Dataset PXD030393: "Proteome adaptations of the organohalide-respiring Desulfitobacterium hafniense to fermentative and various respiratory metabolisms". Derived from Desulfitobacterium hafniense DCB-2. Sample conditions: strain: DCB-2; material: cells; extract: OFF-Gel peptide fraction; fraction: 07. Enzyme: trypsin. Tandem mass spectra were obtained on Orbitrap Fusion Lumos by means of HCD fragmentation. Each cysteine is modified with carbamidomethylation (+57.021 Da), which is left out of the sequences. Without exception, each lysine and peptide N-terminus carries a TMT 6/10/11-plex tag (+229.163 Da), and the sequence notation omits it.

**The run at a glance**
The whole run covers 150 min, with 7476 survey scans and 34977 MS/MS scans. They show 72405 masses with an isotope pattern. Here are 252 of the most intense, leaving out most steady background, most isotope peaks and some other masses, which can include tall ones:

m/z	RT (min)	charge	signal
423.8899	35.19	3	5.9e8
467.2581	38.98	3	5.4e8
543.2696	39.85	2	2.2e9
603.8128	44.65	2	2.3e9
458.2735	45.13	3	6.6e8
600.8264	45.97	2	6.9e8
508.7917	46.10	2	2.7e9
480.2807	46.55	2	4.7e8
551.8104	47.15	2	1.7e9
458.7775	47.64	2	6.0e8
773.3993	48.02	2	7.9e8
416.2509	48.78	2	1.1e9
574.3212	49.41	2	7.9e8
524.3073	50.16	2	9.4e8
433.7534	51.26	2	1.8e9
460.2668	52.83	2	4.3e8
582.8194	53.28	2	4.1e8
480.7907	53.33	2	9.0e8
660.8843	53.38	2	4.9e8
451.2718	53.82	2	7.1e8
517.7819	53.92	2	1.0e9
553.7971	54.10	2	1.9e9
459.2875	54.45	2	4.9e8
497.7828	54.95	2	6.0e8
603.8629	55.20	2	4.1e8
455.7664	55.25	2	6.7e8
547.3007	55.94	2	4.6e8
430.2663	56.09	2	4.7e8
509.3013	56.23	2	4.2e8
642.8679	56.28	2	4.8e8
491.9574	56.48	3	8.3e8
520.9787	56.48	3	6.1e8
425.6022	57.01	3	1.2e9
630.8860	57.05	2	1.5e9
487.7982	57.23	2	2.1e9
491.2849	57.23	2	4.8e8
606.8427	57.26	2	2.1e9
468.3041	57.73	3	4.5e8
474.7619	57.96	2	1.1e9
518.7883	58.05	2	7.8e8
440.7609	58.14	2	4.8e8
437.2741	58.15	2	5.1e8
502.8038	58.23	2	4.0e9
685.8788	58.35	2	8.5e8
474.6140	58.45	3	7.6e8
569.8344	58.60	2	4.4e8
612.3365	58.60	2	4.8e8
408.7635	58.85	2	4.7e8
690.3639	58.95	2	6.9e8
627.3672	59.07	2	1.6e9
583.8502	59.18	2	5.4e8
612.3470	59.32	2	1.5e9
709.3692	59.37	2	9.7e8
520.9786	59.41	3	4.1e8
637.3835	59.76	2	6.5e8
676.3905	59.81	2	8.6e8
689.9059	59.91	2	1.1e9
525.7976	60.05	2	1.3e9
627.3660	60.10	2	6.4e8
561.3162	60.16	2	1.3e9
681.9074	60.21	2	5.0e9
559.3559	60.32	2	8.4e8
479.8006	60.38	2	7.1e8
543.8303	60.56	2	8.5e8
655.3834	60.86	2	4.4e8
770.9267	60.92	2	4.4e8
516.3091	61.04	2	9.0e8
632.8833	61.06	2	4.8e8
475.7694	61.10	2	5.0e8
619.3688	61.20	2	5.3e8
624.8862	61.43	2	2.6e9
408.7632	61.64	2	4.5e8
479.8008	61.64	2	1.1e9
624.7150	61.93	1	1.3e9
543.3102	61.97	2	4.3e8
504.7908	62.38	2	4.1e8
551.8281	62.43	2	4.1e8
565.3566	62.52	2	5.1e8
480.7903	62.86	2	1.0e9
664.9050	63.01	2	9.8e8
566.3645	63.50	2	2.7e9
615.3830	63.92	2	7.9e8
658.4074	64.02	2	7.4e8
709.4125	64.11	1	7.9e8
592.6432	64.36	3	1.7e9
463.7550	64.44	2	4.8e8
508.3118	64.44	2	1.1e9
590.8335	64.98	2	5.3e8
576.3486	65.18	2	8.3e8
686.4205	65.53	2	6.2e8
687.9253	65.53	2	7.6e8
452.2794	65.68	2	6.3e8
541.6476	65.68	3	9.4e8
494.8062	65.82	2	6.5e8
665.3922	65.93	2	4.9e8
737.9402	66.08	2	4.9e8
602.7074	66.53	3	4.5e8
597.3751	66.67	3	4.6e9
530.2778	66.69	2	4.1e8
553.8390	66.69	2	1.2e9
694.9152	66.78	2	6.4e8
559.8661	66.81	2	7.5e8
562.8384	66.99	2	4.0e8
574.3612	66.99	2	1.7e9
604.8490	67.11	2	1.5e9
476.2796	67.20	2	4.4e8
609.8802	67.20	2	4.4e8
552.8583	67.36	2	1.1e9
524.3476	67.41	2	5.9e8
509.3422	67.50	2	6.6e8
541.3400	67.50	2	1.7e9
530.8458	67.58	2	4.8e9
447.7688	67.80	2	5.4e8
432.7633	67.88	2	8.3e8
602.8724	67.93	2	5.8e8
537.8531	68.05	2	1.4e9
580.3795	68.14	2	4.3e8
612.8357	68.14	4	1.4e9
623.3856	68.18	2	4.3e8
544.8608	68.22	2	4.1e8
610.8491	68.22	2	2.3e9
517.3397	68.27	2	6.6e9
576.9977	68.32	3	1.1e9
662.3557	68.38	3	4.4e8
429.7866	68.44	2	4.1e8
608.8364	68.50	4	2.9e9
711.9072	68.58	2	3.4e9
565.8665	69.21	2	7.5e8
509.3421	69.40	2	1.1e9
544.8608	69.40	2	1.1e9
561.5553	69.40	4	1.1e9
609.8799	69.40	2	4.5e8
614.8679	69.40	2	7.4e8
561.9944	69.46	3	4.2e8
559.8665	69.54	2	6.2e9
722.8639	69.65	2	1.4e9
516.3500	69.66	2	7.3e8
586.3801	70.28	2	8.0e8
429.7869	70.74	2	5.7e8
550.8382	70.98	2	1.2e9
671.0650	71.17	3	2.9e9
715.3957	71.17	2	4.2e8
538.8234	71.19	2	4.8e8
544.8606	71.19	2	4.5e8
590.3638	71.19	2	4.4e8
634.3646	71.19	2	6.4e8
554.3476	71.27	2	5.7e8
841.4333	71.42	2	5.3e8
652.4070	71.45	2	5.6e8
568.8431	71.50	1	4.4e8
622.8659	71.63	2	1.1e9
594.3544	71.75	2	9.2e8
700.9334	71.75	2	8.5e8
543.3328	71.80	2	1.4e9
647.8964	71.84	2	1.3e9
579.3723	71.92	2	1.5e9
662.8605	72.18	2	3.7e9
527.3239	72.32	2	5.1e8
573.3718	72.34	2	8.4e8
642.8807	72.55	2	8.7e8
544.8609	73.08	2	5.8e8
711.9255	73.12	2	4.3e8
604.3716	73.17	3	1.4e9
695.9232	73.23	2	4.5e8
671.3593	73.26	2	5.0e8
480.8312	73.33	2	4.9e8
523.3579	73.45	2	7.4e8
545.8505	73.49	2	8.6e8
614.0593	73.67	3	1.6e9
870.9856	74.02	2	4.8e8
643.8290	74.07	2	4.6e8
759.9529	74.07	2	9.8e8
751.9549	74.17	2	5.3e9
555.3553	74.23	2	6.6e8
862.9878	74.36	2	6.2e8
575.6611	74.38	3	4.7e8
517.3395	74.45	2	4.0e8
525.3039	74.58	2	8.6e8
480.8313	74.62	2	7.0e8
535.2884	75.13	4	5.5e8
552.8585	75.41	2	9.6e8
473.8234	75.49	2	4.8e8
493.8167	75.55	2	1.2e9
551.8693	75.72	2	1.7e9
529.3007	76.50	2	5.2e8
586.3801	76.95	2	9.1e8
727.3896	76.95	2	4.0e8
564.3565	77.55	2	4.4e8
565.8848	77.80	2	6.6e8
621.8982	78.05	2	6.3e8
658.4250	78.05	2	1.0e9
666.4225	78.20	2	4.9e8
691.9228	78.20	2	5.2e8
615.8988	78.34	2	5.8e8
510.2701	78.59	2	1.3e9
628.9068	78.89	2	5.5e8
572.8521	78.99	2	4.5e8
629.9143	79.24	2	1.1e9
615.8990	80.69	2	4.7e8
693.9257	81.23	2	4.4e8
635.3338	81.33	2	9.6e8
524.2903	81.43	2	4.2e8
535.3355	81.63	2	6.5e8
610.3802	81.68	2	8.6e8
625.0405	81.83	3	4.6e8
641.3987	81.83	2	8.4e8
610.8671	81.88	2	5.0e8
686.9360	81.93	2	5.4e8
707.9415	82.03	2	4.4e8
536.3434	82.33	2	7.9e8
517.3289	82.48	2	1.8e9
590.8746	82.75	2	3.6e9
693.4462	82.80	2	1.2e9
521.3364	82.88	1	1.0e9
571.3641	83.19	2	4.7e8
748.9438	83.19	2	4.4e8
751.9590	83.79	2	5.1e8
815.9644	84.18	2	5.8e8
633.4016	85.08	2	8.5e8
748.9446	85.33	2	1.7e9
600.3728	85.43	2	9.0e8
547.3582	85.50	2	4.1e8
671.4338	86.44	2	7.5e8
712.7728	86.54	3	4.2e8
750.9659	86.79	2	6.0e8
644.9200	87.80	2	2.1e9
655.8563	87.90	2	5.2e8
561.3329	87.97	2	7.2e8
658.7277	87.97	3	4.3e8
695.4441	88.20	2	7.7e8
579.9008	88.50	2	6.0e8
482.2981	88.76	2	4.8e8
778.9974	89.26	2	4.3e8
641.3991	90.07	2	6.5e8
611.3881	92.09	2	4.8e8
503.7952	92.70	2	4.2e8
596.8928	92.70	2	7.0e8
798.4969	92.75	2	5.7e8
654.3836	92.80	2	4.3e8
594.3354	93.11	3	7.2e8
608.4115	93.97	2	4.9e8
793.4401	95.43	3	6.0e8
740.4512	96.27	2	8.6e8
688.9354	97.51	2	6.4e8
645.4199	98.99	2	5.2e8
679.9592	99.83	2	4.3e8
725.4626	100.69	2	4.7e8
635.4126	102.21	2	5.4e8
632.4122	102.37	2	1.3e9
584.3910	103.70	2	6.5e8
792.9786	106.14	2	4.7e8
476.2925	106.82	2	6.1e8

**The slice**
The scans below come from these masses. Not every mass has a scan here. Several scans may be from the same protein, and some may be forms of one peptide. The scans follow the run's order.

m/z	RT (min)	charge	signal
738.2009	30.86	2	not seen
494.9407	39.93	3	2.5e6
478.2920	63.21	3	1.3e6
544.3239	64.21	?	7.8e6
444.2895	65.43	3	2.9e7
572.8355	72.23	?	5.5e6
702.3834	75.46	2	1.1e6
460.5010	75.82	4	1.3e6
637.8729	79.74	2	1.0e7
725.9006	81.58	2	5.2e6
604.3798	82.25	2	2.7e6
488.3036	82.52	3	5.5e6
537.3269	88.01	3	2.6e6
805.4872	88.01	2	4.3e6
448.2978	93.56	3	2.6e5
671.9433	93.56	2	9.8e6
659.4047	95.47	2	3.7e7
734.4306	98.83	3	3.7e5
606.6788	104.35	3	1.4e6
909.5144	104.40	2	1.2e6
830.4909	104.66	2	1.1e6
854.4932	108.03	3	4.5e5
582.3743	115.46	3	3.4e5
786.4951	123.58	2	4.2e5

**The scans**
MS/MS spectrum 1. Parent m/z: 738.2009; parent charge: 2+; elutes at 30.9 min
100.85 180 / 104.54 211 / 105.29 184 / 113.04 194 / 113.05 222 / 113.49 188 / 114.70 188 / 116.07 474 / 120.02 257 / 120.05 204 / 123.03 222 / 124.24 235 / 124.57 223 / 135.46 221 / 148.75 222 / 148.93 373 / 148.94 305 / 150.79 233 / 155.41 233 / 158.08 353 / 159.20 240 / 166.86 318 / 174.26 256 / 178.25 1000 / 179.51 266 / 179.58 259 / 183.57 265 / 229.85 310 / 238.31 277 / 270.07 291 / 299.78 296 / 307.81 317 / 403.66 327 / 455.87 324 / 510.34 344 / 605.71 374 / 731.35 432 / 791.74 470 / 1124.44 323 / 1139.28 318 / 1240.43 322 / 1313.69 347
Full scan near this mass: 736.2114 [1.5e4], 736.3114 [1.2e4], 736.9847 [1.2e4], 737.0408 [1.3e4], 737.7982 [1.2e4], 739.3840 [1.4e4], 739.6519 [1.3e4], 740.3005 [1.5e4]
Peptide: unknown

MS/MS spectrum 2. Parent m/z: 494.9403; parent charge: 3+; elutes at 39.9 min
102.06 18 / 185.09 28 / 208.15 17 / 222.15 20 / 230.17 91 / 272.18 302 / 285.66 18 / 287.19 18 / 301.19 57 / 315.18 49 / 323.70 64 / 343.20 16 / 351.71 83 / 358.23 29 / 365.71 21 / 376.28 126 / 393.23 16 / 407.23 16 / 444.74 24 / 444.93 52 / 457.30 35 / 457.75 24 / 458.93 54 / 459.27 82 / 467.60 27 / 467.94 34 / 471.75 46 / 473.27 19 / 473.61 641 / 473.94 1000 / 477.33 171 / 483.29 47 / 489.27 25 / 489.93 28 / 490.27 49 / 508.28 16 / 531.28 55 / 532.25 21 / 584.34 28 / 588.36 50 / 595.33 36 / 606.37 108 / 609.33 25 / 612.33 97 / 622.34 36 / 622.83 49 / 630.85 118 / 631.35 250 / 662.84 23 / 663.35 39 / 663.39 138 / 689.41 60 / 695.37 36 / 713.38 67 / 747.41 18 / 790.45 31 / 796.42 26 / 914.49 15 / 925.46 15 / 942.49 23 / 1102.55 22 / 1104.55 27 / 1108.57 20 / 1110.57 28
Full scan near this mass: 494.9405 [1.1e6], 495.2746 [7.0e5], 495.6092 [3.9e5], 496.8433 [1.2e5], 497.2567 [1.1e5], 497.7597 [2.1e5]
Peptide: GRGETM[Oxidation]ETK - very strong
From: Integron cassette protein domain-containing protein (Dhaf_3303, B8G2H1)
Peak identities:
* 473.94 = prec-CH4SO+++ isotope
* 473.61 = prec-CH4SO+++
* 477.33 = y2
* 376.28 = y1
* 606.37 = y3
* 612.33 = b4-NH3
* 230.17 = intact tag
* 713.38 = b5-NH3
* 689.41 = y4-CH4SO
* 588.36 = y3-H2O
* 315.18 = b4++
* 483.29 = b3-NH3
* 790.45 = y5-CH4SO
* 942.49 = b7-CH4SO
* 365.71 = b5++
* 222.15 = b2++
* 102.06 = immonium E
* 287.19 = b1

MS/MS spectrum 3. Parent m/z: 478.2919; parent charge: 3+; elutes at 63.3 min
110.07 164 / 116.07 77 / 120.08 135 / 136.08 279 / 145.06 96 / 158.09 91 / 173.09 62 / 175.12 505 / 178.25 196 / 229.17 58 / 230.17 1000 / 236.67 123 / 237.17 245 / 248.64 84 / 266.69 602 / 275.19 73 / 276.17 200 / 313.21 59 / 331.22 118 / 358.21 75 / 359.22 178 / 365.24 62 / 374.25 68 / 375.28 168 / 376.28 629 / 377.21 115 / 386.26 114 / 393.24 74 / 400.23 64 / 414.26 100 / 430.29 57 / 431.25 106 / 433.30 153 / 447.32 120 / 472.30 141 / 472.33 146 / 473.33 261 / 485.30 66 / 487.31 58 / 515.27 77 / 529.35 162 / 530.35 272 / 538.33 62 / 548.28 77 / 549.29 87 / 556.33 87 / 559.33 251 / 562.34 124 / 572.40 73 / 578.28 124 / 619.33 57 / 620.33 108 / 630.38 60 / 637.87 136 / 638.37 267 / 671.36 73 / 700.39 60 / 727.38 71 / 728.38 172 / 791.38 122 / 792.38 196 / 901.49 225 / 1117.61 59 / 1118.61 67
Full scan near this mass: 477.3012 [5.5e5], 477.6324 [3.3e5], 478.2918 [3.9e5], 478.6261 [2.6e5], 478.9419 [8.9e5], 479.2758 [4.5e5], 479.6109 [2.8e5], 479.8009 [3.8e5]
Peptide: ELSINDKR - strong
From: S-adenosylmethionine decarboxylase proenzyme (speD, B8G177)
Peak identities:
* 230.17 = intact tag
* 266.69 = y2++
* 175.12 = y1
* 559.33 = b3
* 901.49 = b6
* 359.22 = b1
* 472.30 = b2
* 331.22 = a1
* 158.09 = y1-NH3
* 630.38 = y3-NH3

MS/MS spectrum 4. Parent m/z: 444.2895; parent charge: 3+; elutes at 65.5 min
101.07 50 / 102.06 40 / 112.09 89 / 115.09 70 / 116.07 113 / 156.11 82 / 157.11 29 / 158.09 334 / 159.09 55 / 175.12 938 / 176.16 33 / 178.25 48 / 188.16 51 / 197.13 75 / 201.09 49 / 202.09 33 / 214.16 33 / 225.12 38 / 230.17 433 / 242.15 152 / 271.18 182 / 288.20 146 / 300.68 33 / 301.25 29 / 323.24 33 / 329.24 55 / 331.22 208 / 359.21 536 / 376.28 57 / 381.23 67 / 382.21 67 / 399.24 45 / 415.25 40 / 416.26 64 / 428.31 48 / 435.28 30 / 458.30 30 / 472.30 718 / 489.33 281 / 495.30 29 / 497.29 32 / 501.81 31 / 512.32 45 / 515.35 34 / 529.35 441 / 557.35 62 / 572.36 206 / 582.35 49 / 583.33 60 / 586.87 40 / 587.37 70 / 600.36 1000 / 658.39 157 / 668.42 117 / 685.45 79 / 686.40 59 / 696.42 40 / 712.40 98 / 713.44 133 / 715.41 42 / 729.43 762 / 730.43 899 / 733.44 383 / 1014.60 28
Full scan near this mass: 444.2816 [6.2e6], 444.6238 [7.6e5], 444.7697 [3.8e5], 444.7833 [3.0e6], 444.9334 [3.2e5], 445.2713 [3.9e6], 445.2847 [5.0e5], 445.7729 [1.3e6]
Peptide: VVEEIKR - moderate
From: N-acetylmuramoyl-L-alanine amidase (Dhaf_2674, B8FW88), if the peptide is right
Peak identities:
* 175.12 = y1
* 230.17 = intact tag
* 158.09 = y1-NH3
* 112.09 = immonium R-NH3
* 557.35 = b3
* 686.40 = b4
* 329.24 = b1
* 428.31 = b2
* 102.06 = immonium E
* 515.35 = y2-NH3
* 323.24 = y3++
* 501.81 = y6++
* 157.11 = y1-H2O
* 301.25 = a1

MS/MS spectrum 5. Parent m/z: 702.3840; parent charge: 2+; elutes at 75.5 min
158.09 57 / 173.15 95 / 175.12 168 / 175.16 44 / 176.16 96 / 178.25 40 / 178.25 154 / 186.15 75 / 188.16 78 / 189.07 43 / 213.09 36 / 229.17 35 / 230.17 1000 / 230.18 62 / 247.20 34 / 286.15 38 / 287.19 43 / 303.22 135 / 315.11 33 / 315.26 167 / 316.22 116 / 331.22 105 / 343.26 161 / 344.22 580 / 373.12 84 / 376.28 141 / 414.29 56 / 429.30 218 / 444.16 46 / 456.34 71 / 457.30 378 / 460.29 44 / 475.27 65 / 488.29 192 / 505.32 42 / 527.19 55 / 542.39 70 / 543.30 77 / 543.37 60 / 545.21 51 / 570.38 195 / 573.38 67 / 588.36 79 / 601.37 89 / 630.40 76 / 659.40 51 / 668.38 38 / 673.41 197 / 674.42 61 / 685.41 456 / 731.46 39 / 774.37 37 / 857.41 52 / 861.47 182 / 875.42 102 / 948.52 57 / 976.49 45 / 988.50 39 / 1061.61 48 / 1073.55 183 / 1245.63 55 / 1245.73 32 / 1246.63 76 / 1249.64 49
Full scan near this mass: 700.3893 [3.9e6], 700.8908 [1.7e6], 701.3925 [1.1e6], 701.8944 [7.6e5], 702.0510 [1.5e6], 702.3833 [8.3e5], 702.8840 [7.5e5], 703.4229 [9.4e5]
Peptide: TPDCATLLGAR - very strong
From: Tyrosine recombinase XerC (xerC, B8FRH1)
Peak identities:
* 230.17 = intact tag
* 1073.55 = y10
* 861.47 = y8
* 175.12 = y1
* 303.22 = a1
* 331.22 = b1
* 875.42 = b6
* 543.30 = b3
* 630.40 = y6
* 158.09 = y1-NH3
* 857.41 = b6-H2O
* 976.49 = y9
* 988.50 = b7
* 286.15 = y3-NH3
* 774.37 = b5

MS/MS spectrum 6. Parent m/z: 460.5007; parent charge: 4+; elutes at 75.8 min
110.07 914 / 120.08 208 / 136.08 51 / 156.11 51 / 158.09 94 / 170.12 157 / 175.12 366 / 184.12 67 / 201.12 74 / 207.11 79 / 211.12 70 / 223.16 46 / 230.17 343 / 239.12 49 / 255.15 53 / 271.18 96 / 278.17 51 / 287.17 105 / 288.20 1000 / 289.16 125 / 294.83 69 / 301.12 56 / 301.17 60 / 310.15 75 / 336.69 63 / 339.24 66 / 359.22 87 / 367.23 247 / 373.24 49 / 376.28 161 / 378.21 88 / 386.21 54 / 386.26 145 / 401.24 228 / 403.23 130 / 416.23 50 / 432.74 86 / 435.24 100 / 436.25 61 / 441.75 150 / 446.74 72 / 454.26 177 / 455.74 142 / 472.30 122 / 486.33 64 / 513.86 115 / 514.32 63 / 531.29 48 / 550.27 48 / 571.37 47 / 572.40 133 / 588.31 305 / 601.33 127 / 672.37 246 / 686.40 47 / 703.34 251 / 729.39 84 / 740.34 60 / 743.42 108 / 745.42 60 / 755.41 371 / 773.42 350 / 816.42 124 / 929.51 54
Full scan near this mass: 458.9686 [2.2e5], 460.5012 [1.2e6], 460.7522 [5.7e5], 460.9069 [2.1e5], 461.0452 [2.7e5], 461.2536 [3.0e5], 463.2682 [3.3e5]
Peptide: HSFATHLLDGGADLR - very strong
From: Tyrosine recombinase XerC (xerC, B8FRH1)
Peak identities:
* 288.20 = y2
* 110.07 = immonium H
* 755.41 = b5-H2O
* 175.12 = y1
* 773.42 = b5
* 230.17 = intact tag
* 588.31 = y6
* 703.34 = y7
* 367.23 = b1
* 672.37 = b4
* 120.08 = immonium F
* 454.26 = b2
* 455.74 = b6++
* 403.23 = y3
* 601.33 = b3
* 816.42 = y8
* 271.18 = y2-NH3
* 158.09 = y1-NH3
* 378.21 = b5-H2O++
* 310.15 = int. ATH
* 446.74 = b6-H2O++
* 211.12 = int. TH-CO
* 184.12 = b1++
* 339.24 = a1
* 336.69 = b4++
* 436.25 = b2-H2O
* 301.17 = b3++
* 745.42 = a5
* 301.12 = int. DGGA
* 386.21 = y3-NH3
* 929.51 = y9
* 239.12 = int. TH
* 531.29 = y5

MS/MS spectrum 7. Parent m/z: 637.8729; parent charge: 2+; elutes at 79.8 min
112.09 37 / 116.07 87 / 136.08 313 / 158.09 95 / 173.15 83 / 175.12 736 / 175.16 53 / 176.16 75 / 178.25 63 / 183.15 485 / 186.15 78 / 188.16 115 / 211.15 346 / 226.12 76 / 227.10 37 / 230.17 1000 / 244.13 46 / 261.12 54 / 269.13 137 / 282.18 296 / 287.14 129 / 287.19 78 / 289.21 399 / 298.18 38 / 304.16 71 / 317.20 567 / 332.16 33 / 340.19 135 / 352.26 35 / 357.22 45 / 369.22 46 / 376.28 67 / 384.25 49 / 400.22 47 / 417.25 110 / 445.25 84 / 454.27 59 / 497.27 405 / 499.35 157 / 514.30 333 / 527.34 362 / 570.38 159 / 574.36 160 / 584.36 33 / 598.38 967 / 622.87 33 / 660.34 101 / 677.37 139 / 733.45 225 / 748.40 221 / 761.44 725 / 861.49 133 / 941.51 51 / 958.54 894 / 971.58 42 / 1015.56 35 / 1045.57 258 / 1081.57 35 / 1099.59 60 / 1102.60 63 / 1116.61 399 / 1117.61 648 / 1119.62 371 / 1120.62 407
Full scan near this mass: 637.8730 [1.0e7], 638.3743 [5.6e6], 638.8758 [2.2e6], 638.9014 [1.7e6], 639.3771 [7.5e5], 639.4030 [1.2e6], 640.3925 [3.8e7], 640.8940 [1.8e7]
Peptide: SPLAYPIER - very strong
From: N-acetylmuramoyl-L-alanine amidase (Dhaf_2674, B8FW88)
Peak identities:
* 230.17 = intact tag
* 598.38 = b4
* 958.54 = y8
* 175.12 = y1
* 761.44 = b5
* 317.20 = b1
* 183.15 = int. PL-CO
* 497.27 = y4-NH3
* 289.21 = a1
* 527.34 = b3
* 211.15 = int. PL
* 514.30 = y4
* 136.08 = immonium Y
* 282.18 = int. PLA
* 733.45 = a5
* 748.40 = y6
* 570.38 = a4
* 499.35 = a3
* 677.37 = y5
* 340.19 = int. PIE
* 861.49 = y7
* 287.14 = y2-NH3
* 417.25 = y3
* 660.34 = y5-NH3
* 158.09 = y1-NH3
* 445.25 = int. PLAY
* 304.16 = y2
* 261.12 = int. YP
* 941.51 = y8-NH3
* 400.22 = y3-NH3
* 971.58 = b7
* 112.09 = immonium R-NH3
* 332.16 = int. AYP

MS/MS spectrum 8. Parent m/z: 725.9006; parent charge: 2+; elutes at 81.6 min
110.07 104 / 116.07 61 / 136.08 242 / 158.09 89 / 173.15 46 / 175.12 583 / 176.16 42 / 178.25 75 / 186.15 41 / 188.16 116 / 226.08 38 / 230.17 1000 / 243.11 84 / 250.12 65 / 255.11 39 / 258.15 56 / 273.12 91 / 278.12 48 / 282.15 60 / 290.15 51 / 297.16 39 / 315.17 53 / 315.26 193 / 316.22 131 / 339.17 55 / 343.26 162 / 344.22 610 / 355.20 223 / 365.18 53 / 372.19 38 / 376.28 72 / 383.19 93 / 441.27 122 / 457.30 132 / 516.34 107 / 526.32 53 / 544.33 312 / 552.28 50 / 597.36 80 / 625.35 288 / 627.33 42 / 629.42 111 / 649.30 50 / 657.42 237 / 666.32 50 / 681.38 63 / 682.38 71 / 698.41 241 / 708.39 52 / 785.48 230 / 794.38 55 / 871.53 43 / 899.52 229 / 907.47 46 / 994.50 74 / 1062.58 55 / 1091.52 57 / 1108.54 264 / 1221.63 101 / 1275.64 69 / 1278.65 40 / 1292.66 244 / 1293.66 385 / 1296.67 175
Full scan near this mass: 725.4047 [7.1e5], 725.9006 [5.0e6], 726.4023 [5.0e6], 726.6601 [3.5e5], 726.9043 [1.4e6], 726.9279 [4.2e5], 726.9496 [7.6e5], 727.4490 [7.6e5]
Peptide: INSIQNYVDR - very strong
From: S-adenosylmethionine decarboxylase proenzyme (speD, B8G177)
Peak identities:
* 230.17 = intact tag
* 175.12 = y1
* 544.33 = b3
* 1108.54 = y9
* 136.08 = immonium Y
* 657.42 = b4
* 785.48 = b5
* 899.52 = b6
* 315.26 = a1
* 343.26 = b1
* 457.30 = b2
* 629.42 = a4
* 516.34 = a3
* 273.12 = y2-NH3
* 158.09 = y1-NH3
* 994.50 = y8
* 1091.52 = y9-NH3
* 1062.58 = b7
* 794.38 = y6
* 526.32 = b3-H2O
* 315.17 = int. NSI
* 290.15 = y2
* 649.30 = y5-NH3
* 666.32 = y5
* 552.28 = y4
* 907.47 = y7
* 871.53 = a6
* 297.16 = int. NSI-H2O
* 372.19 = y3-NH3

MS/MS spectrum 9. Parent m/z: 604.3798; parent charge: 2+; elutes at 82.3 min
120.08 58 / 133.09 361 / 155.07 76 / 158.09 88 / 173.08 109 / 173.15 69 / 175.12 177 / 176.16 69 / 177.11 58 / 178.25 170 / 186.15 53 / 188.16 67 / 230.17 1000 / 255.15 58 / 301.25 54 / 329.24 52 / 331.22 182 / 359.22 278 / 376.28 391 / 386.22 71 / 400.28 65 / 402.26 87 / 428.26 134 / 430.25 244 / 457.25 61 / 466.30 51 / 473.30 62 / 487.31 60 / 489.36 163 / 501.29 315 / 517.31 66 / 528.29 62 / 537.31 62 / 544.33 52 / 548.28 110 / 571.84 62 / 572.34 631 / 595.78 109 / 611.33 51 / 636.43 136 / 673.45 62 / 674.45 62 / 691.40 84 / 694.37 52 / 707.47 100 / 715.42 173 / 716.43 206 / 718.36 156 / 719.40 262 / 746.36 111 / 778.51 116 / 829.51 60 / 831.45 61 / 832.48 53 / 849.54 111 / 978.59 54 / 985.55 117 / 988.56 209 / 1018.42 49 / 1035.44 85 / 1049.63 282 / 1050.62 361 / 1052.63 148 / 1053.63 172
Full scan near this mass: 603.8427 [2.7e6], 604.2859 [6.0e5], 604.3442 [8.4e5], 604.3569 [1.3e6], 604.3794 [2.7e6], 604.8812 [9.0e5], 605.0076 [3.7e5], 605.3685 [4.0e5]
Peptide: EAAAFLK - very strong
From: UvrABC system protein C (uvrC, Q24WC0)
Peak identities:
* 230.17 = intact tag
* 376.28 = y1
* 501.29 = b3
* 359.22 = b1
* 719.40 = b5
* 430.25 = b2
* 331.22 = a1
* 489.36 = y2
* 636.43 = y3
* 778.51 = y5
* 849.54 = y6
* 707.47 = y4
* 402.26 = a2
* 691.40 = a5
* 473.30 = a3
* 120.08 = immonium F
* 832.48 = b6

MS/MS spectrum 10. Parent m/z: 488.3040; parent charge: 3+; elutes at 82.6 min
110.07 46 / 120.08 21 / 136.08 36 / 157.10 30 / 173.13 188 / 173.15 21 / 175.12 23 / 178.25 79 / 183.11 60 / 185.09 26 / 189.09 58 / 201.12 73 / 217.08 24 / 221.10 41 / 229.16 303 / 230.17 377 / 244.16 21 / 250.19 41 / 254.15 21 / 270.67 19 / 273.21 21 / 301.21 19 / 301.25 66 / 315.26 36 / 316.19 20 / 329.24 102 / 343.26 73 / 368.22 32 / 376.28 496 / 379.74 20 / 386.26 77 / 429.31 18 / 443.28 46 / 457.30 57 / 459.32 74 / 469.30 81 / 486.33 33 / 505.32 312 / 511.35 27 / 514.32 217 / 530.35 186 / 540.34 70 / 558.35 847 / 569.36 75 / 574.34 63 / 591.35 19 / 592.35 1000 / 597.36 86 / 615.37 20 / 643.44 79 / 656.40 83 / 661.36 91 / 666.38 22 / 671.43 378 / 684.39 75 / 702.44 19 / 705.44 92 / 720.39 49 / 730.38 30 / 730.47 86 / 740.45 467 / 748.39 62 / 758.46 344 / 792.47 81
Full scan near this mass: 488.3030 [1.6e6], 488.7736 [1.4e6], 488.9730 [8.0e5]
Peptide: VGTALSISEK - very strong
From: N-acetylmuramoyl-L-alanine amidase (Dhaf_2674, B8FW88)
Peak identities:
* 592.35 = y3
* 558.35 = b4
* 376.28 = y1
* 740.45 = b6-H2O
* 671.43 = b5
* 230.17 = intact tag
* 758.46 = b6
* 505.32 = y2
* 173.13 = int. LS-CO
* 530.35 = a4
* 329.24 = b1
* 705.44 = y4
* 730.47 = a6
* 792.47 = y5
* 469.30 = b3-H2O
* 643.44 = a5
* 386.26 = b2
* 459.32 = a3
* 201.12 = int. LS
* 540.34 = b4-H2O
* 301.25 = a1
* 574.34 = y3-H2O
* 183.11 = int. LS-H2O
* 189.09 = int. SE-CO
* 217.08 = int. SE
* 244.16 = y2-H2O++

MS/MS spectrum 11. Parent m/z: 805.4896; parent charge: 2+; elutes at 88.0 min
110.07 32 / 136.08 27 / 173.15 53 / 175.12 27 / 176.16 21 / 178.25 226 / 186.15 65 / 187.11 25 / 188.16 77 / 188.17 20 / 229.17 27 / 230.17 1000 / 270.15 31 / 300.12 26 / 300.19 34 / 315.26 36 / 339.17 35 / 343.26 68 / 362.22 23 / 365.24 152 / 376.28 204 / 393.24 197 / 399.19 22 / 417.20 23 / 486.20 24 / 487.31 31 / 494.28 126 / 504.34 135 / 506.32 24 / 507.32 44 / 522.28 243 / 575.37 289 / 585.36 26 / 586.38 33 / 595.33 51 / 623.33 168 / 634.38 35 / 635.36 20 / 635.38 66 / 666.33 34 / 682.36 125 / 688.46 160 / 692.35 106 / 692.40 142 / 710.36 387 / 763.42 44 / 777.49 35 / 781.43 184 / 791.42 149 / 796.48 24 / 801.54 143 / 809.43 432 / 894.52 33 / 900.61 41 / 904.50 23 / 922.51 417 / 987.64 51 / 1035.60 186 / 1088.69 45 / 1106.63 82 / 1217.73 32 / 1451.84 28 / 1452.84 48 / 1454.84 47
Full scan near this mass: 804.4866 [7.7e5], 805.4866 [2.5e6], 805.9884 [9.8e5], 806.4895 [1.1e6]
Peptide: YETSVLLAQK - very strong
From: N-acetylmuramoyl-L-alanine amidase (Dhaf_2674, B8FW88)
Peak identities:
* 230.17 = intact tag
* 809.43 = b5
* 922.51 = b6
* 710.36 = b4
* 575.37 = y3
* 522.28 = b2
* 376.28 = y1
* 393.24 = b1
* 1035.60 = b7
* 781.43 = a5
* 623.33 = b3
* 688.46 = y4
* 365.24 = a1
* 791.42 = b5-H2O
* 801.54 = y5
* 504.34 = y2
* 494.28 = a2
* 682.36 = a4
* 692.35 = b4-H2O
* 1106.63 = b8
* 987.64 = y7
* 595.33 = a3
* 1088.69 = y8
* 900.61 = y6
* 300.19 = int. SVL
* 894.52 = a6
* 1217.73 = y9
* 487.31 = y2-NH3
* 136.08 = immonium Y
* 187.11 = int. SV
* 796.48 = prec-H2O++
* 904.50 = b6-H2O
* 417.20 = int. ETSV

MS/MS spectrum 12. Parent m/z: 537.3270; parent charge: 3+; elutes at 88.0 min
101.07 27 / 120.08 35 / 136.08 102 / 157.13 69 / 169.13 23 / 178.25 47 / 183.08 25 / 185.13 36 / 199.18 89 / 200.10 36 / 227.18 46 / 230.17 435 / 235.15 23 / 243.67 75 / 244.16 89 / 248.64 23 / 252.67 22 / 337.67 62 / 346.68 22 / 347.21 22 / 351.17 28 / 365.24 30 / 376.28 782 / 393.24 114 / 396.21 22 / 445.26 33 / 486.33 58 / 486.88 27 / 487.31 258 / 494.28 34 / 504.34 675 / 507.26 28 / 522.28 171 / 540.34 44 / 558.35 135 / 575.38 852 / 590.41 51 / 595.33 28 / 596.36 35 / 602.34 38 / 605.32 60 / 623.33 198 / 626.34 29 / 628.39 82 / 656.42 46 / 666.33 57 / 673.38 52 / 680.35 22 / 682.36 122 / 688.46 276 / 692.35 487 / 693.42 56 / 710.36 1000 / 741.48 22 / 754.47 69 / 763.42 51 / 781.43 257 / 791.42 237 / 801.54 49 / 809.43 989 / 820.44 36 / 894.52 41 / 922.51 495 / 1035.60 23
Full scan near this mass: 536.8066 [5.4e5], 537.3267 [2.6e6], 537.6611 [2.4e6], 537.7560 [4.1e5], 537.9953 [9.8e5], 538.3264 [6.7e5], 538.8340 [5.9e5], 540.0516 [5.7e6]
The same neutral mass as scan 11, in a different charge state and at about the same time. Recurring here: scan 11's b5, b6, b7, y1, y2, y3, y4 and y5.
Peptide: YETSVLLAQK - very strong
From: N-acetylmuramoyl-L-alanine amidase (Dhaf_2674, B8FW88)
Peak identities:
* 710.36 = b4
* 809.43 = b5
* 575.38 = y3
* 376.28 = y1
* 504.34 = y2
* 922.51 = b6
* 692.35 = b4-H2O
* 230.17 = intact tag
* 688.46 = y4
* 487.31 = y2-NH3
* 781.43 = a5
* 791.42 = b5-H2O
* 623.33 = b3
* 522.28 = b2
* 558.35 = y3-NH3
* 682.36 = a4
* 393.24 = b1
* 136.08 = immonium Y
* 199.18 = int. LL-CO
* 244.16 = y2-NH3++
* 157.13 = int. LA-CO
* 605.32 = b3-H2O
* 486.33 = y2-H2O
* 801.54 = y5
* 227.18 = int. LL
* 894.52 = a6
* 185.13 = int. LA
* 200.10 = int. AQ
* 494.28 = a2
* 365.24 = a1
* 595.33 = a3
* 101.07 = immonium Q
* 1035.60 = b7
* 252.67 = y2++

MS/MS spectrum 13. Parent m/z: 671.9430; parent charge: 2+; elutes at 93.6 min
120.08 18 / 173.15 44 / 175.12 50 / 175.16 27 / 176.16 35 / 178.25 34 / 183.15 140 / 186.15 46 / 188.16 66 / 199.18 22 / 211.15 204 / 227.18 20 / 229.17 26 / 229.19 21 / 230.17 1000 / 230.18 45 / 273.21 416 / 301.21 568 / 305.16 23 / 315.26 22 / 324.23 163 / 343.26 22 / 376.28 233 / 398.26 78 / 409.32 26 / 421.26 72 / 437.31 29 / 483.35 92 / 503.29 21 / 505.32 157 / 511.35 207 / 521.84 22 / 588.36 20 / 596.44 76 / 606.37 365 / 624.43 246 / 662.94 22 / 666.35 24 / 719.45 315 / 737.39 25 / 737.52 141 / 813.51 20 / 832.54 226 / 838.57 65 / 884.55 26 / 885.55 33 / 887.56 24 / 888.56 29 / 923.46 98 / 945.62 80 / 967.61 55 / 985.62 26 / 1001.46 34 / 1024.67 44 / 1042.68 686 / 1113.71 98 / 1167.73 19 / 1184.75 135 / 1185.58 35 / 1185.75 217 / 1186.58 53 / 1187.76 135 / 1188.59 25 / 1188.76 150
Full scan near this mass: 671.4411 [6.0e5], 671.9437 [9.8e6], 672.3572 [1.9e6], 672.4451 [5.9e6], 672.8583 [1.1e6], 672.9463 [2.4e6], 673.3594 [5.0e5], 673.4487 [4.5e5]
Peptide: APLLLTEK - very strong
From: N-acetylmuramoyl-L-alanine amidase (Dhaf_2674, B8FW88)
Peak identities:
* 230.17 = intact tag
* 1042.68 = y7
* 301.21 = b1
* 273.21 = a1
* 606.37 = y3
* 719.45 = y4
* 624.43 = b4
* 376.28 = y1
* 832.54 = y5
* 511.35 = b3
* 211.15 = int. PL
* 324.23 = int. PLL
* 505.32 = y2
* 737.52 = b5
* 183.15 = int. PL-CO
* 483.35 = a3
* 945.62 = y6
* 398.26 = b2
* 596.44 = a4
* 838.57 = b6
* 967.61 = b7
* 1024.67 = y7-H2O
* 437.31 = int. PLLL
* 662.94 = prec-H2O++
* 199.18 = int. LL-CO
* 521.84 = y7++
* 588.36 = y3-H2O
* 227.18 = int. LL

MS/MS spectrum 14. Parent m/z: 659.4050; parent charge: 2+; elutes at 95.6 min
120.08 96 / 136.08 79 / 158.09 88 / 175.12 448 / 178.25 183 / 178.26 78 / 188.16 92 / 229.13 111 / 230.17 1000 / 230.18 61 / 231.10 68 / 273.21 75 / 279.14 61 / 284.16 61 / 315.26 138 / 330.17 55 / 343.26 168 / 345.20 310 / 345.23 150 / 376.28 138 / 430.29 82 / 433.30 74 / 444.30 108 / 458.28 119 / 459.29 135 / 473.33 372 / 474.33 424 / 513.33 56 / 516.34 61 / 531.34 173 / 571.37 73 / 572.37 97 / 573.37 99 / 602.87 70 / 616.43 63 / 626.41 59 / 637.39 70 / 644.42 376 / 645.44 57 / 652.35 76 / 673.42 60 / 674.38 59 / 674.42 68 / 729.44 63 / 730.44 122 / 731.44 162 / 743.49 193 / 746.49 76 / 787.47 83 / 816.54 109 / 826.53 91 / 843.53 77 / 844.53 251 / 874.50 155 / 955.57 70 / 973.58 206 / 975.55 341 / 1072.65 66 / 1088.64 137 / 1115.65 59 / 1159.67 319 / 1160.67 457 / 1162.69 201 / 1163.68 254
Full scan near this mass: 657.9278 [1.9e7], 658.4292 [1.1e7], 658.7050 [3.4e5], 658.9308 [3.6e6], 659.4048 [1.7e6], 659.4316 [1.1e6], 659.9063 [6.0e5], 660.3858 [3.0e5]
Peptide: LTSIVTEVAR - very strong
From: S-adenosylmethionine decarboxylase proenzyme (speD, B8G177)
Peak identities:
* 230.17 = intact tag
* 175.12 = y1
* 644.42 = b4
* 975.55 = y9
* 844.53 = b6
* 973.58 = b7
* 743.49 = b5
* 531.34 = b3
* 343.26 = b1
* 874.50 = y8
* 345.23 = y3
* 315.26 = a1
* 229.13 = y2-NH3
* 444.30 = b2
* 826.53 = b6-H2O
* 158.09 = y1-NH3
* 787.47 = y7
* 955.57 = b7-H2O
* 1072.65 = b8
* 616.43 = a4
* 674.38 = y6
* 626.41 = b4-H2O
* 513.33 = b3-H2O
* 330.17 = int. VTE

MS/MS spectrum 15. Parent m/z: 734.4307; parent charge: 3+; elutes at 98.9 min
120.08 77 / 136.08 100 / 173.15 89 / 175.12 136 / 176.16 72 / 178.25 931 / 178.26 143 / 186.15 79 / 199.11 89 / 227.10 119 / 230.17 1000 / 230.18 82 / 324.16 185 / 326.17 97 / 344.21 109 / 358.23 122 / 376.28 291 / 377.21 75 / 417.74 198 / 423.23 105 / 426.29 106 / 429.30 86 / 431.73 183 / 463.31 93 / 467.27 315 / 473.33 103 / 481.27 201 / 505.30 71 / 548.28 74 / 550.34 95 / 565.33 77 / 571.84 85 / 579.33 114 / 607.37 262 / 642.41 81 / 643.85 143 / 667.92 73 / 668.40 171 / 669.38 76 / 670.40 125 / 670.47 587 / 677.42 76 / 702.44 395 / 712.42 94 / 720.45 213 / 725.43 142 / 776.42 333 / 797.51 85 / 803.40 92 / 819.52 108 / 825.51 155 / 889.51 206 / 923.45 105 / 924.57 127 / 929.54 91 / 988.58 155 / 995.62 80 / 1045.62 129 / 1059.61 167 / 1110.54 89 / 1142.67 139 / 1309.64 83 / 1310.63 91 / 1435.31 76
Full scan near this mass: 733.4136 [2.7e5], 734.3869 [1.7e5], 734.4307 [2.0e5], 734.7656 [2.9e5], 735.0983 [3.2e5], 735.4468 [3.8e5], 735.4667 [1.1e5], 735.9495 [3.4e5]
Peptide: TM[Oxidation]QIGIVAPPEVLGSSK - very strong
From: ABC transporter related (Dhaf_0113, B8FZ99)
Peak identities:
* 230.17 = intact tag
* 702.44 = y5-H2O
* 776.42 = b5
* 376.28 = y1
* 607.37 = y4
* 720.45 = y5
* 889.51 = b6
* 324.16 = int. PPE
* 1059.61 = b8
* 988.58 = b7
* 825.51 = b6-CH4SO
* 1142.67 = y9
* 1045.62 = y8
* 924.57 = b7-CH4SO
* 819.52 = y6
* 423.23 = int. PPEV
* 326.17 = int. PEV
* 550.34 = y3
* 712.42 = b5-CH4SO
* 463.31 = y2
* 571.84 = y9++
* 995.62 = b8-CH4SO

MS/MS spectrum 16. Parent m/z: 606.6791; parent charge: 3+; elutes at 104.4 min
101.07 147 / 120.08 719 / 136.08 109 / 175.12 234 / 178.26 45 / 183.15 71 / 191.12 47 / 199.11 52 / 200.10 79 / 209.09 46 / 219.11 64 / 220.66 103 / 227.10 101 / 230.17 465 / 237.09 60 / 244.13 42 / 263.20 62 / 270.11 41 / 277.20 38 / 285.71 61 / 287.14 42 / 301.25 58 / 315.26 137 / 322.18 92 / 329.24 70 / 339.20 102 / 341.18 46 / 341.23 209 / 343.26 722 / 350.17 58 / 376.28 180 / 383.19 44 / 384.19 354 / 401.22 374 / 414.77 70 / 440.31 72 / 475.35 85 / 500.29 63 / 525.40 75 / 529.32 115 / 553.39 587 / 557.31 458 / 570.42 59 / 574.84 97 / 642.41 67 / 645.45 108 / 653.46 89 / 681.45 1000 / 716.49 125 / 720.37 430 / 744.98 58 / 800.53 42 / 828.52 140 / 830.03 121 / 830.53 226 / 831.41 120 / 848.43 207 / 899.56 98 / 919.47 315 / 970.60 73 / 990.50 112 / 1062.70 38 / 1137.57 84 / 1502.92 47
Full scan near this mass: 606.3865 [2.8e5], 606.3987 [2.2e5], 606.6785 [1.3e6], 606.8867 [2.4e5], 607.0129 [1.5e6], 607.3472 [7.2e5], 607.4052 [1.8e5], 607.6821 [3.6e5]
Peptide: IPLQFAAQYGVPER - very strong
From: Acyl-ACP thioesterase (Dhaf_3168, B8G1D8)
Peak identities:
* 681.45 = b4
* 343.26 = b1
* 120.08 = immonium F
* 553.39 = b3
* 230.17 = intact tag
* 557.31 = y5
* 720.37 = y6
* 401.22 = y3
* 384.19 = y3-NH3
* 919.47 = y8
* 175.12 = y1
* 848.43 = y7
* 101.07 = immonium Q
* 828.52 = b5
* 315.26 = a1
* 831.41 = y7-NH3
* 990.50 = y9
* 136.08 = immonium Y
* 339.20 = int. PLQ
* 227.10 = int. PE
* 899.56 = b6
* 653.46 = a4
* 1137.57 = y10
* 200.10 = int. AQ
* 525.40 = a3
* 970.60 = b7
* 440.31 = b2
* 219.11 = int. FA
* 500.29 = y4
* 199.11 = int. PE-CO
* 191.12 = int. FA-CO
* 209.09 = int. PE-H2O
* 383.19 = int. GVPE
* 800.53 = a5
* 287.14 = y2-NH3

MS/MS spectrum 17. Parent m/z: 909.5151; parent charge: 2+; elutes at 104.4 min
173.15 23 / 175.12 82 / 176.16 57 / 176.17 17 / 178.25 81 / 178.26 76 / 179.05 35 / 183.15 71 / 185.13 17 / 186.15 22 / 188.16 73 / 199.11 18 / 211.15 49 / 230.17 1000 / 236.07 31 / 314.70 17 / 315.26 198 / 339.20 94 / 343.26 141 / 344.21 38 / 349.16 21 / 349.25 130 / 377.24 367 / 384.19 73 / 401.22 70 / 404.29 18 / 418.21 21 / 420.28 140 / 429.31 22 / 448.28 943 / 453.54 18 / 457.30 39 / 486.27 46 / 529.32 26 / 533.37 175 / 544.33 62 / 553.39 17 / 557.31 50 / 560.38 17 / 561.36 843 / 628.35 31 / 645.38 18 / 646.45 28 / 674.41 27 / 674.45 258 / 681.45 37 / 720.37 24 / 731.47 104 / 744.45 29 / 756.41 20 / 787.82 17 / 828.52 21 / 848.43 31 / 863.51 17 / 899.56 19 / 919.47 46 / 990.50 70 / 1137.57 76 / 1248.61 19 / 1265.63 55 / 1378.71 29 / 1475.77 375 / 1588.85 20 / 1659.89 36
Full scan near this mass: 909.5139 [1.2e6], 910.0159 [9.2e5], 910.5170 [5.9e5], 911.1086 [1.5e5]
Same neutral mass as scan 16, at another charge and at about the same time. The peaks in common include that scan's y1, y3, y5, y6, y7, y8, y9 and y10.
Peptide: IPLQFAAQYGVPER - very strong
From: Acyl-ACP thioesterase (Dhaf_3168, B8G1D8)
Peak identities:
* 230.17 = intact tag
* 1475.77 = y13
* 315.26 = a1
* 343.26 = b1
* 339.20 = int. PLQ
* 175.12 = y1
* 1137.57 = y10
* 384.19 = y3-NH3
* 990.50 = y9
* 401.22 = y3
* 1265.63 = y11
* 557.31 = y5
* 919.47 = y8
* 486.27 = int. PLQF
* 681.45 = b4
* 848.43 = y7
* 628.35 = int. PLQFAA
* 1378.71 = y12
* 720.37 = y6
* 828.52 = b5
* 418.21 = int. QFAA
* 899.56 = b6
* 1248.61 = y11-NH3
* 553.39 = b3

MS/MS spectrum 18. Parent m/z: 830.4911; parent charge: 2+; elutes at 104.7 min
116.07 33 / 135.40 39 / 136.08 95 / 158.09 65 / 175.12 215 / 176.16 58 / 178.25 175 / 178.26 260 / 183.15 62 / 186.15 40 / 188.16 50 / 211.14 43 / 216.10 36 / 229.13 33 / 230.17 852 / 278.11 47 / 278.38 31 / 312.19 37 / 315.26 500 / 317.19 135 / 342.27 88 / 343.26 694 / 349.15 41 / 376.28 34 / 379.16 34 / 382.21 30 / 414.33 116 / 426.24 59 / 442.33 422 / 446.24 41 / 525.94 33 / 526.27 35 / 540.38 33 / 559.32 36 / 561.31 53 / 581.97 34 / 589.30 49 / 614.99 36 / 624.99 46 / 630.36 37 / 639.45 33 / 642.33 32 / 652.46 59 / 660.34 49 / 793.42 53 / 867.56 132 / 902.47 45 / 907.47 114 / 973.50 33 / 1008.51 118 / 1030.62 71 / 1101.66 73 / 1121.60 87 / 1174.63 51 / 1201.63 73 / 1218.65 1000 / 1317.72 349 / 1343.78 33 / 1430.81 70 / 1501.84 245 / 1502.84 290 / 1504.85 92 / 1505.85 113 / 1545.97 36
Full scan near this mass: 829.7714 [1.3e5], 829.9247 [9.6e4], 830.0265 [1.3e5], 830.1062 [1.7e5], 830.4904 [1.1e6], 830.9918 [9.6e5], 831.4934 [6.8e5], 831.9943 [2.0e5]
Peptide: IVPLTNYALEAAR - very strong
From: Tyrosine recombinase XerC (xerC, B8FRH1)
Peak identities:
* 1218.65 = y11
* 230.17 = intact tag
* 343.26 = b1
* 315.26 = a1
* 442.33 = b2
* 1317.72 = y12
* 175.12 = y1
* 317.19 = y3
* 867.56 = b6
* 1008.51 = y9
* 414.33 = a2
* 907.47 = y8
* 136.08 = immonium Y
* 1121.60 = y10
* 1201.63 = y11-NH3
* 1101.66 = b8
* 1030.62 = b7
* 158.09 = y1-NH3
* 183.15 = int. PL-CO
* 426.24 = int. PLTN
* 652.46 = b4
* 561.31 = y10++
* 793.42 = y7
* 589.30 = int. PLTNY
* 660.34 = int. PLTNYA
* 278.11 = int. NY
* 211.14 = int. PL
* 349.15 = int. NYA
* 446.24 = y4
* 312.19 = int. PLT
* 630.36 = y6
* 559.32 = y5
* 216.10 = int. TN
* 379.16 = int. TNY
* 229.13 = y2-NH3
* 1343.78 = b10

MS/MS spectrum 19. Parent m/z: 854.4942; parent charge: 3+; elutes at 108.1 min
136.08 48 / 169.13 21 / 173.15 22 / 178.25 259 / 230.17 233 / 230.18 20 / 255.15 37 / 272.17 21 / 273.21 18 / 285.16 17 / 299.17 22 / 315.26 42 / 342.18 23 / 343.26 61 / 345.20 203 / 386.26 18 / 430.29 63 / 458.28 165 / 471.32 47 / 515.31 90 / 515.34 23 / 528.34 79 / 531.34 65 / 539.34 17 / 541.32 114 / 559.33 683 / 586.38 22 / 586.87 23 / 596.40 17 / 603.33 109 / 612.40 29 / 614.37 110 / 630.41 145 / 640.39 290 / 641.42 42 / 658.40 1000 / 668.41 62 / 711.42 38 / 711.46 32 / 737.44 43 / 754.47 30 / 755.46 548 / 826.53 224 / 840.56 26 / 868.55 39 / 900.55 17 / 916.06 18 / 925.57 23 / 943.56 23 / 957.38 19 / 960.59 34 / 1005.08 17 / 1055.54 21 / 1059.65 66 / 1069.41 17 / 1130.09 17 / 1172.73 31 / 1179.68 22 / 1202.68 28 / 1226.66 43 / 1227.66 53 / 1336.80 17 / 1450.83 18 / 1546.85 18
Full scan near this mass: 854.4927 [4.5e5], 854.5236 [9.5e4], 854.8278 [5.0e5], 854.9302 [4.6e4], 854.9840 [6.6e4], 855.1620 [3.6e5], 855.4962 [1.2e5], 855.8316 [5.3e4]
Peptide: LQGLNLGADDYIVKPFSPR - very strong
From: Stage 0 sporulation protein A homolog (Dhaf_1367, B8G2A5)
Peak identities:
* 230.17 = intact tag
* 603.33 = y5
* 528.34 = b3
* 1059.65 = y7
* 668.41 = y9++
* 343.26 = b1
* 1227.66 = b10 isotope
* 136.08 = immonium Y
* 471.32 = b2
* 1226.66 = b10
* 315.26 = a1
* 641.42 = b4
* 868.55 = b6
* 255.15 = y2-NH3
* 960.59 = y6
* 1172.73 = y8
* 840.56 = a6
* 586.87 = y8++
* 342.18 = y3-NH3
* 925.57 = b7
* 943.56 = y6-NH3
* 299.17 = int. QGL
* 272.17 = y2
* 1450.83 = y10
* 285.16 = int. GLN

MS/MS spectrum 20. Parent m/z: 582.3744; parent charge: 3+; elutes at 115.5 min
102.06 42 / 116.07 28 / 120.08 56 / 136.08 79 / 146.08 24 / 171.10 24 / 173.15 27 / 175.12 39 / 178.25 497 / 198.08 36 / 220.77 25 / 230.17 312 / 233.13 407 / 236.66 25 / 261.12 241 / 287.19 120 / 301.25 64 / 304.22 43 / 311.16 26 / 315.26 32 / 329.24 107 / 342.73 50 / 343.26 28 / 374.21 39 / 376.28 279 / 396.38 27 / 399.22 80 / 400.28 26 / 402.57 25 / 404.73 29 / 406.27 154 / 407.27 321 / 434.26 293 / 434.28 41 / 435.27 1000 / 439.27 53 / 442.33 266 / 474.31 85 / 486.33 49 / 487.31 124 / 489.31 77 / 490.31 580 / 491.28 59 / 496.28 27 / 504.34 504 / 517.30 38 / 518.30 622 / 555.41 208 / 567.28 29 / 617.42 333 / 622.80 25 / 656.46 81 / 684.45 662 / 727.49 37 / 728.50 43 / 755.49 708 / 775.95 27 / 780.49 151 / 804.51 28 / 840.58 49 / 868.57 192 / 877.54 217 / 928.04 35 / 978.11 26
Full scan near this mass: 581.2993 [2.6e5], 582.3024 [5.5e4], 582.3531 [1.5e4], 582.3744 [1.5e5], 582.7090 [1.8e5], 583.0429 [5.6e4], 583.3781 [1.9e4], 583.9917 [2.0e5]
Peptide: VLIEALPYIQK - very strong
From: Acetylglutamate kinase (argB, B8FWU9)
Peak identities:
* 435.27 = y9+++
* 755.49 = b5
* 684.45 = b4
* 504.34 = y2
* 617.42 = y3
* 230.17 = intact tag
* 376.28 = y1
* 442.33 = b2
* 877.54 = y5
* 555.41 = b3
* 868.57 = b6
* 780.49 = y4
* 487.31 = y2-NH3
* 329.24 = b1
* 656.46 = a4
* 136.08 = immonium Y
* 301.25 = a1
* 439.27 = y5++
* 840.58 = a6
* 486.33 = y2-H2O
* 102.06 = immonium E
* 374.21 = int. LPY
* 727.49 = a5

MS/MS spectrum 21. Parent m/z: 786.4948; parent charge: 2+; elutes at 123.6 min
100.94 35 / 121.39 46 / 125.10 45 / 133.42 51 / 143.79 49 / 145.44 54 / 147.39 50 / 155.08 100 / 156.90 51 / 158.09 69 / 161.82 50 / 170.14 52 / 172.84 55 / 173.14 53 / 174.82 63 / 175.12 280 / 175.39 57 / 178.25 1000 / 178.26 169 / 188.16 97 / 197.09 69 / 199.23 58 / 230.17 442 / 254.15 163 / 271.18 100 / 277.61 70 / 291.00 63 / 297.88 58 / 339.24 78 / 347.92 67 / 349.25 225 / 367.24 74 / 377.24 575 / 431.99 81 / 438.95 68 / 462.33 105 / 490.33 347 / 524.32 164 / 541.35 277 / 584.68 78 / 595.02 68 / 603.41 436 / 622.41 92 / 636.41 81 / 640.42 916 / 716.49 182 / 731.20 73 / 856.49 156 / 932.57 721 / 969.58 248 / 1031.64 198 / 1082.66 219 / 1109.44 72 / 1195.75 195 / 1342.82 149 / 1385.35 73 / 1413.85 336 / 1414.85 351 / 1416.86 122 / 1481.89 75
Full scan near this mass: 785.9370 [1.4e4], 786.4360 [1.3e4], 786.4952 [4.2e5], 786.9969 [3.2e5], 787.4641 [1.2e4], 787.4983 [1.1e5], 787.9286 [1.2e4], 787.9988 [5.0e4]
Peptide: FLLLTDVPGVLR - very strong
From: Acetylglutamate kinase (argB, B8FWU9)
Peak identities:
* 640.42 = y6
* 932.57 = b6
* 377.24 = b1
* 230.17 = intact tag
* 603.41 = b3
* 490.33 = b2
* 175.12 = y1
* 541.35 = y5
* 969.58 = y9
* 349.25 = a1
* 1082.66 = y10
* 1031.64 = b7
* 1195.75 = y11
* 716.49 = b4
* 524.32 = y5-NH3
* 254.15 = int. VPG
* 856.49 = y8
* 462.33 = a2
* 155.08 = int. PG
* 271.18 = y2-NH3
* 367.24 = int. PGVL
* 158.09 = y1-NH3

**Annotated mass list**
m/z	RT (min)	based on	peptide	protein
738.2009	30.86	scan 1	unassigned	-
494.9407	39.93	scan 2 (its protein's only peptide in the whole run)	GRGETM[Oxidation]ETK	Integron cassette protein domain-containing protein (B8G2H1) (rests on one peptide)
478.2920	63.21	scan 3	ELSINDKR	speD
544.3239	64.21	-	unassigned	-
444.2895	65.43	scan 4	VVEEIKR (uncertain)	N-acetylmuramoyl-L-alanine amidase (B8FW88), if the peptide is right
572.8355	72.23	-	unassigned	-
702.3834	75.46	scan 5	TPDCATLLGAR	xerC
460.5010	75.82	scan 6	HSFATHLLDGGADLR	xerC
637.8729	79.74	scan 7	SPLAYPIER	N-acetylmuramoyl-L-alanine amidase (B8FW88)
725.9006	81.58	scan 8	INSIQNYVDR	speD
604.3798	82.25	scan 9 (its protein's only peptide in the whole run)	EAAAFLK	uvrC (rests on one peptide)
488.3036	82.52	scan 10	VGTALSISEK	N-acetylmuramoyl-L-alanine amidase (B8FW88)
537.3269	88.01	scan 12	YETSVLLAQK	N-acetylmuramoyl-L-alanine amidase (B8FW88)
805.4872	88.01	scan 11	YETSVLLAQK	N-acetylmuramoyl-L-alanine amidase (B8FW88)
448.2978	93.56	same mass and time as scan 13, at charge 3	APLLLTEK	N-acetylmuramoyl-L-alanine amidase (B8FW88)
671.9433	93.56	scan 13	APLLLTEK	N-acetylmuramoyl-L-alanine amidase (B8FW88)
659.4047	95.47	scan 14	LTSIVTEVAR	speD
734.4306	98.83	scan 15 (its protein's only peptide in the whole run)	TM[Oxidation]QIGIVAPPEVLGSSK	ABC transporter related (B8FZ99) (rests on one peptide)
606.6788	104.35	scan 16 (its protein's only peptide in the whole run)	IPLQFAAQYGVPER	Acyl-ACP thioesterase (B8G1D8) (rests on one peptide)
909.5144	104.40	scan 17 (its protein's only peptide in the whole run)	IPLQFAAQYGVPER	Acyl-ACP thioesterase (B8G1D8) (rests on one peptide)
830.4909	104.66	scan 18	IVPLTNYALEAAR	xerC
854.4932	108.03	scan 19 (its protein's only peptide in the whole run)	LQGLNLGADDYIVKPFSPR	Stage 0 sporulation protein A homolog (B8G2A5) (rests on one peptide)
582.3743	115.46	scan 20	VLIEALPYIQK	argB
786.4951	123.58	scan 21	FLLLTDVPGVLR	argB

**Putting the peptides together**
- Scans 3, 8 and 14: 3 peptides of S-adenosylmethionine decarboxylase proenzyme (speD, B8G177). These scans cover residues 53-62, 197-206 and 247-254 of its 276 residues.
- Scans 5, 6 and 18: 3 peptides of Tyrosine recombinase XerC (xerC, B8FRH1). These scans cover residues 128-138, 182-194 and 245-259 of its 298 residues.
- Scans 7, 10, 11, 12 and 13: 4 peptides of N-acetylmuramoyl-L-alanine amidase (Dhaf_2674, B8FW88). These scans cover residues 25-33, 40-49, 141-150 and 277-284 of its 860 residues. Scan 4 may belong here too.
- Scans 20 and 21: 2 peptides of Acetylglutamate kinase (argB, B8FWU9). These scans cover residues 13-23 and 212-223 of its 298 residues.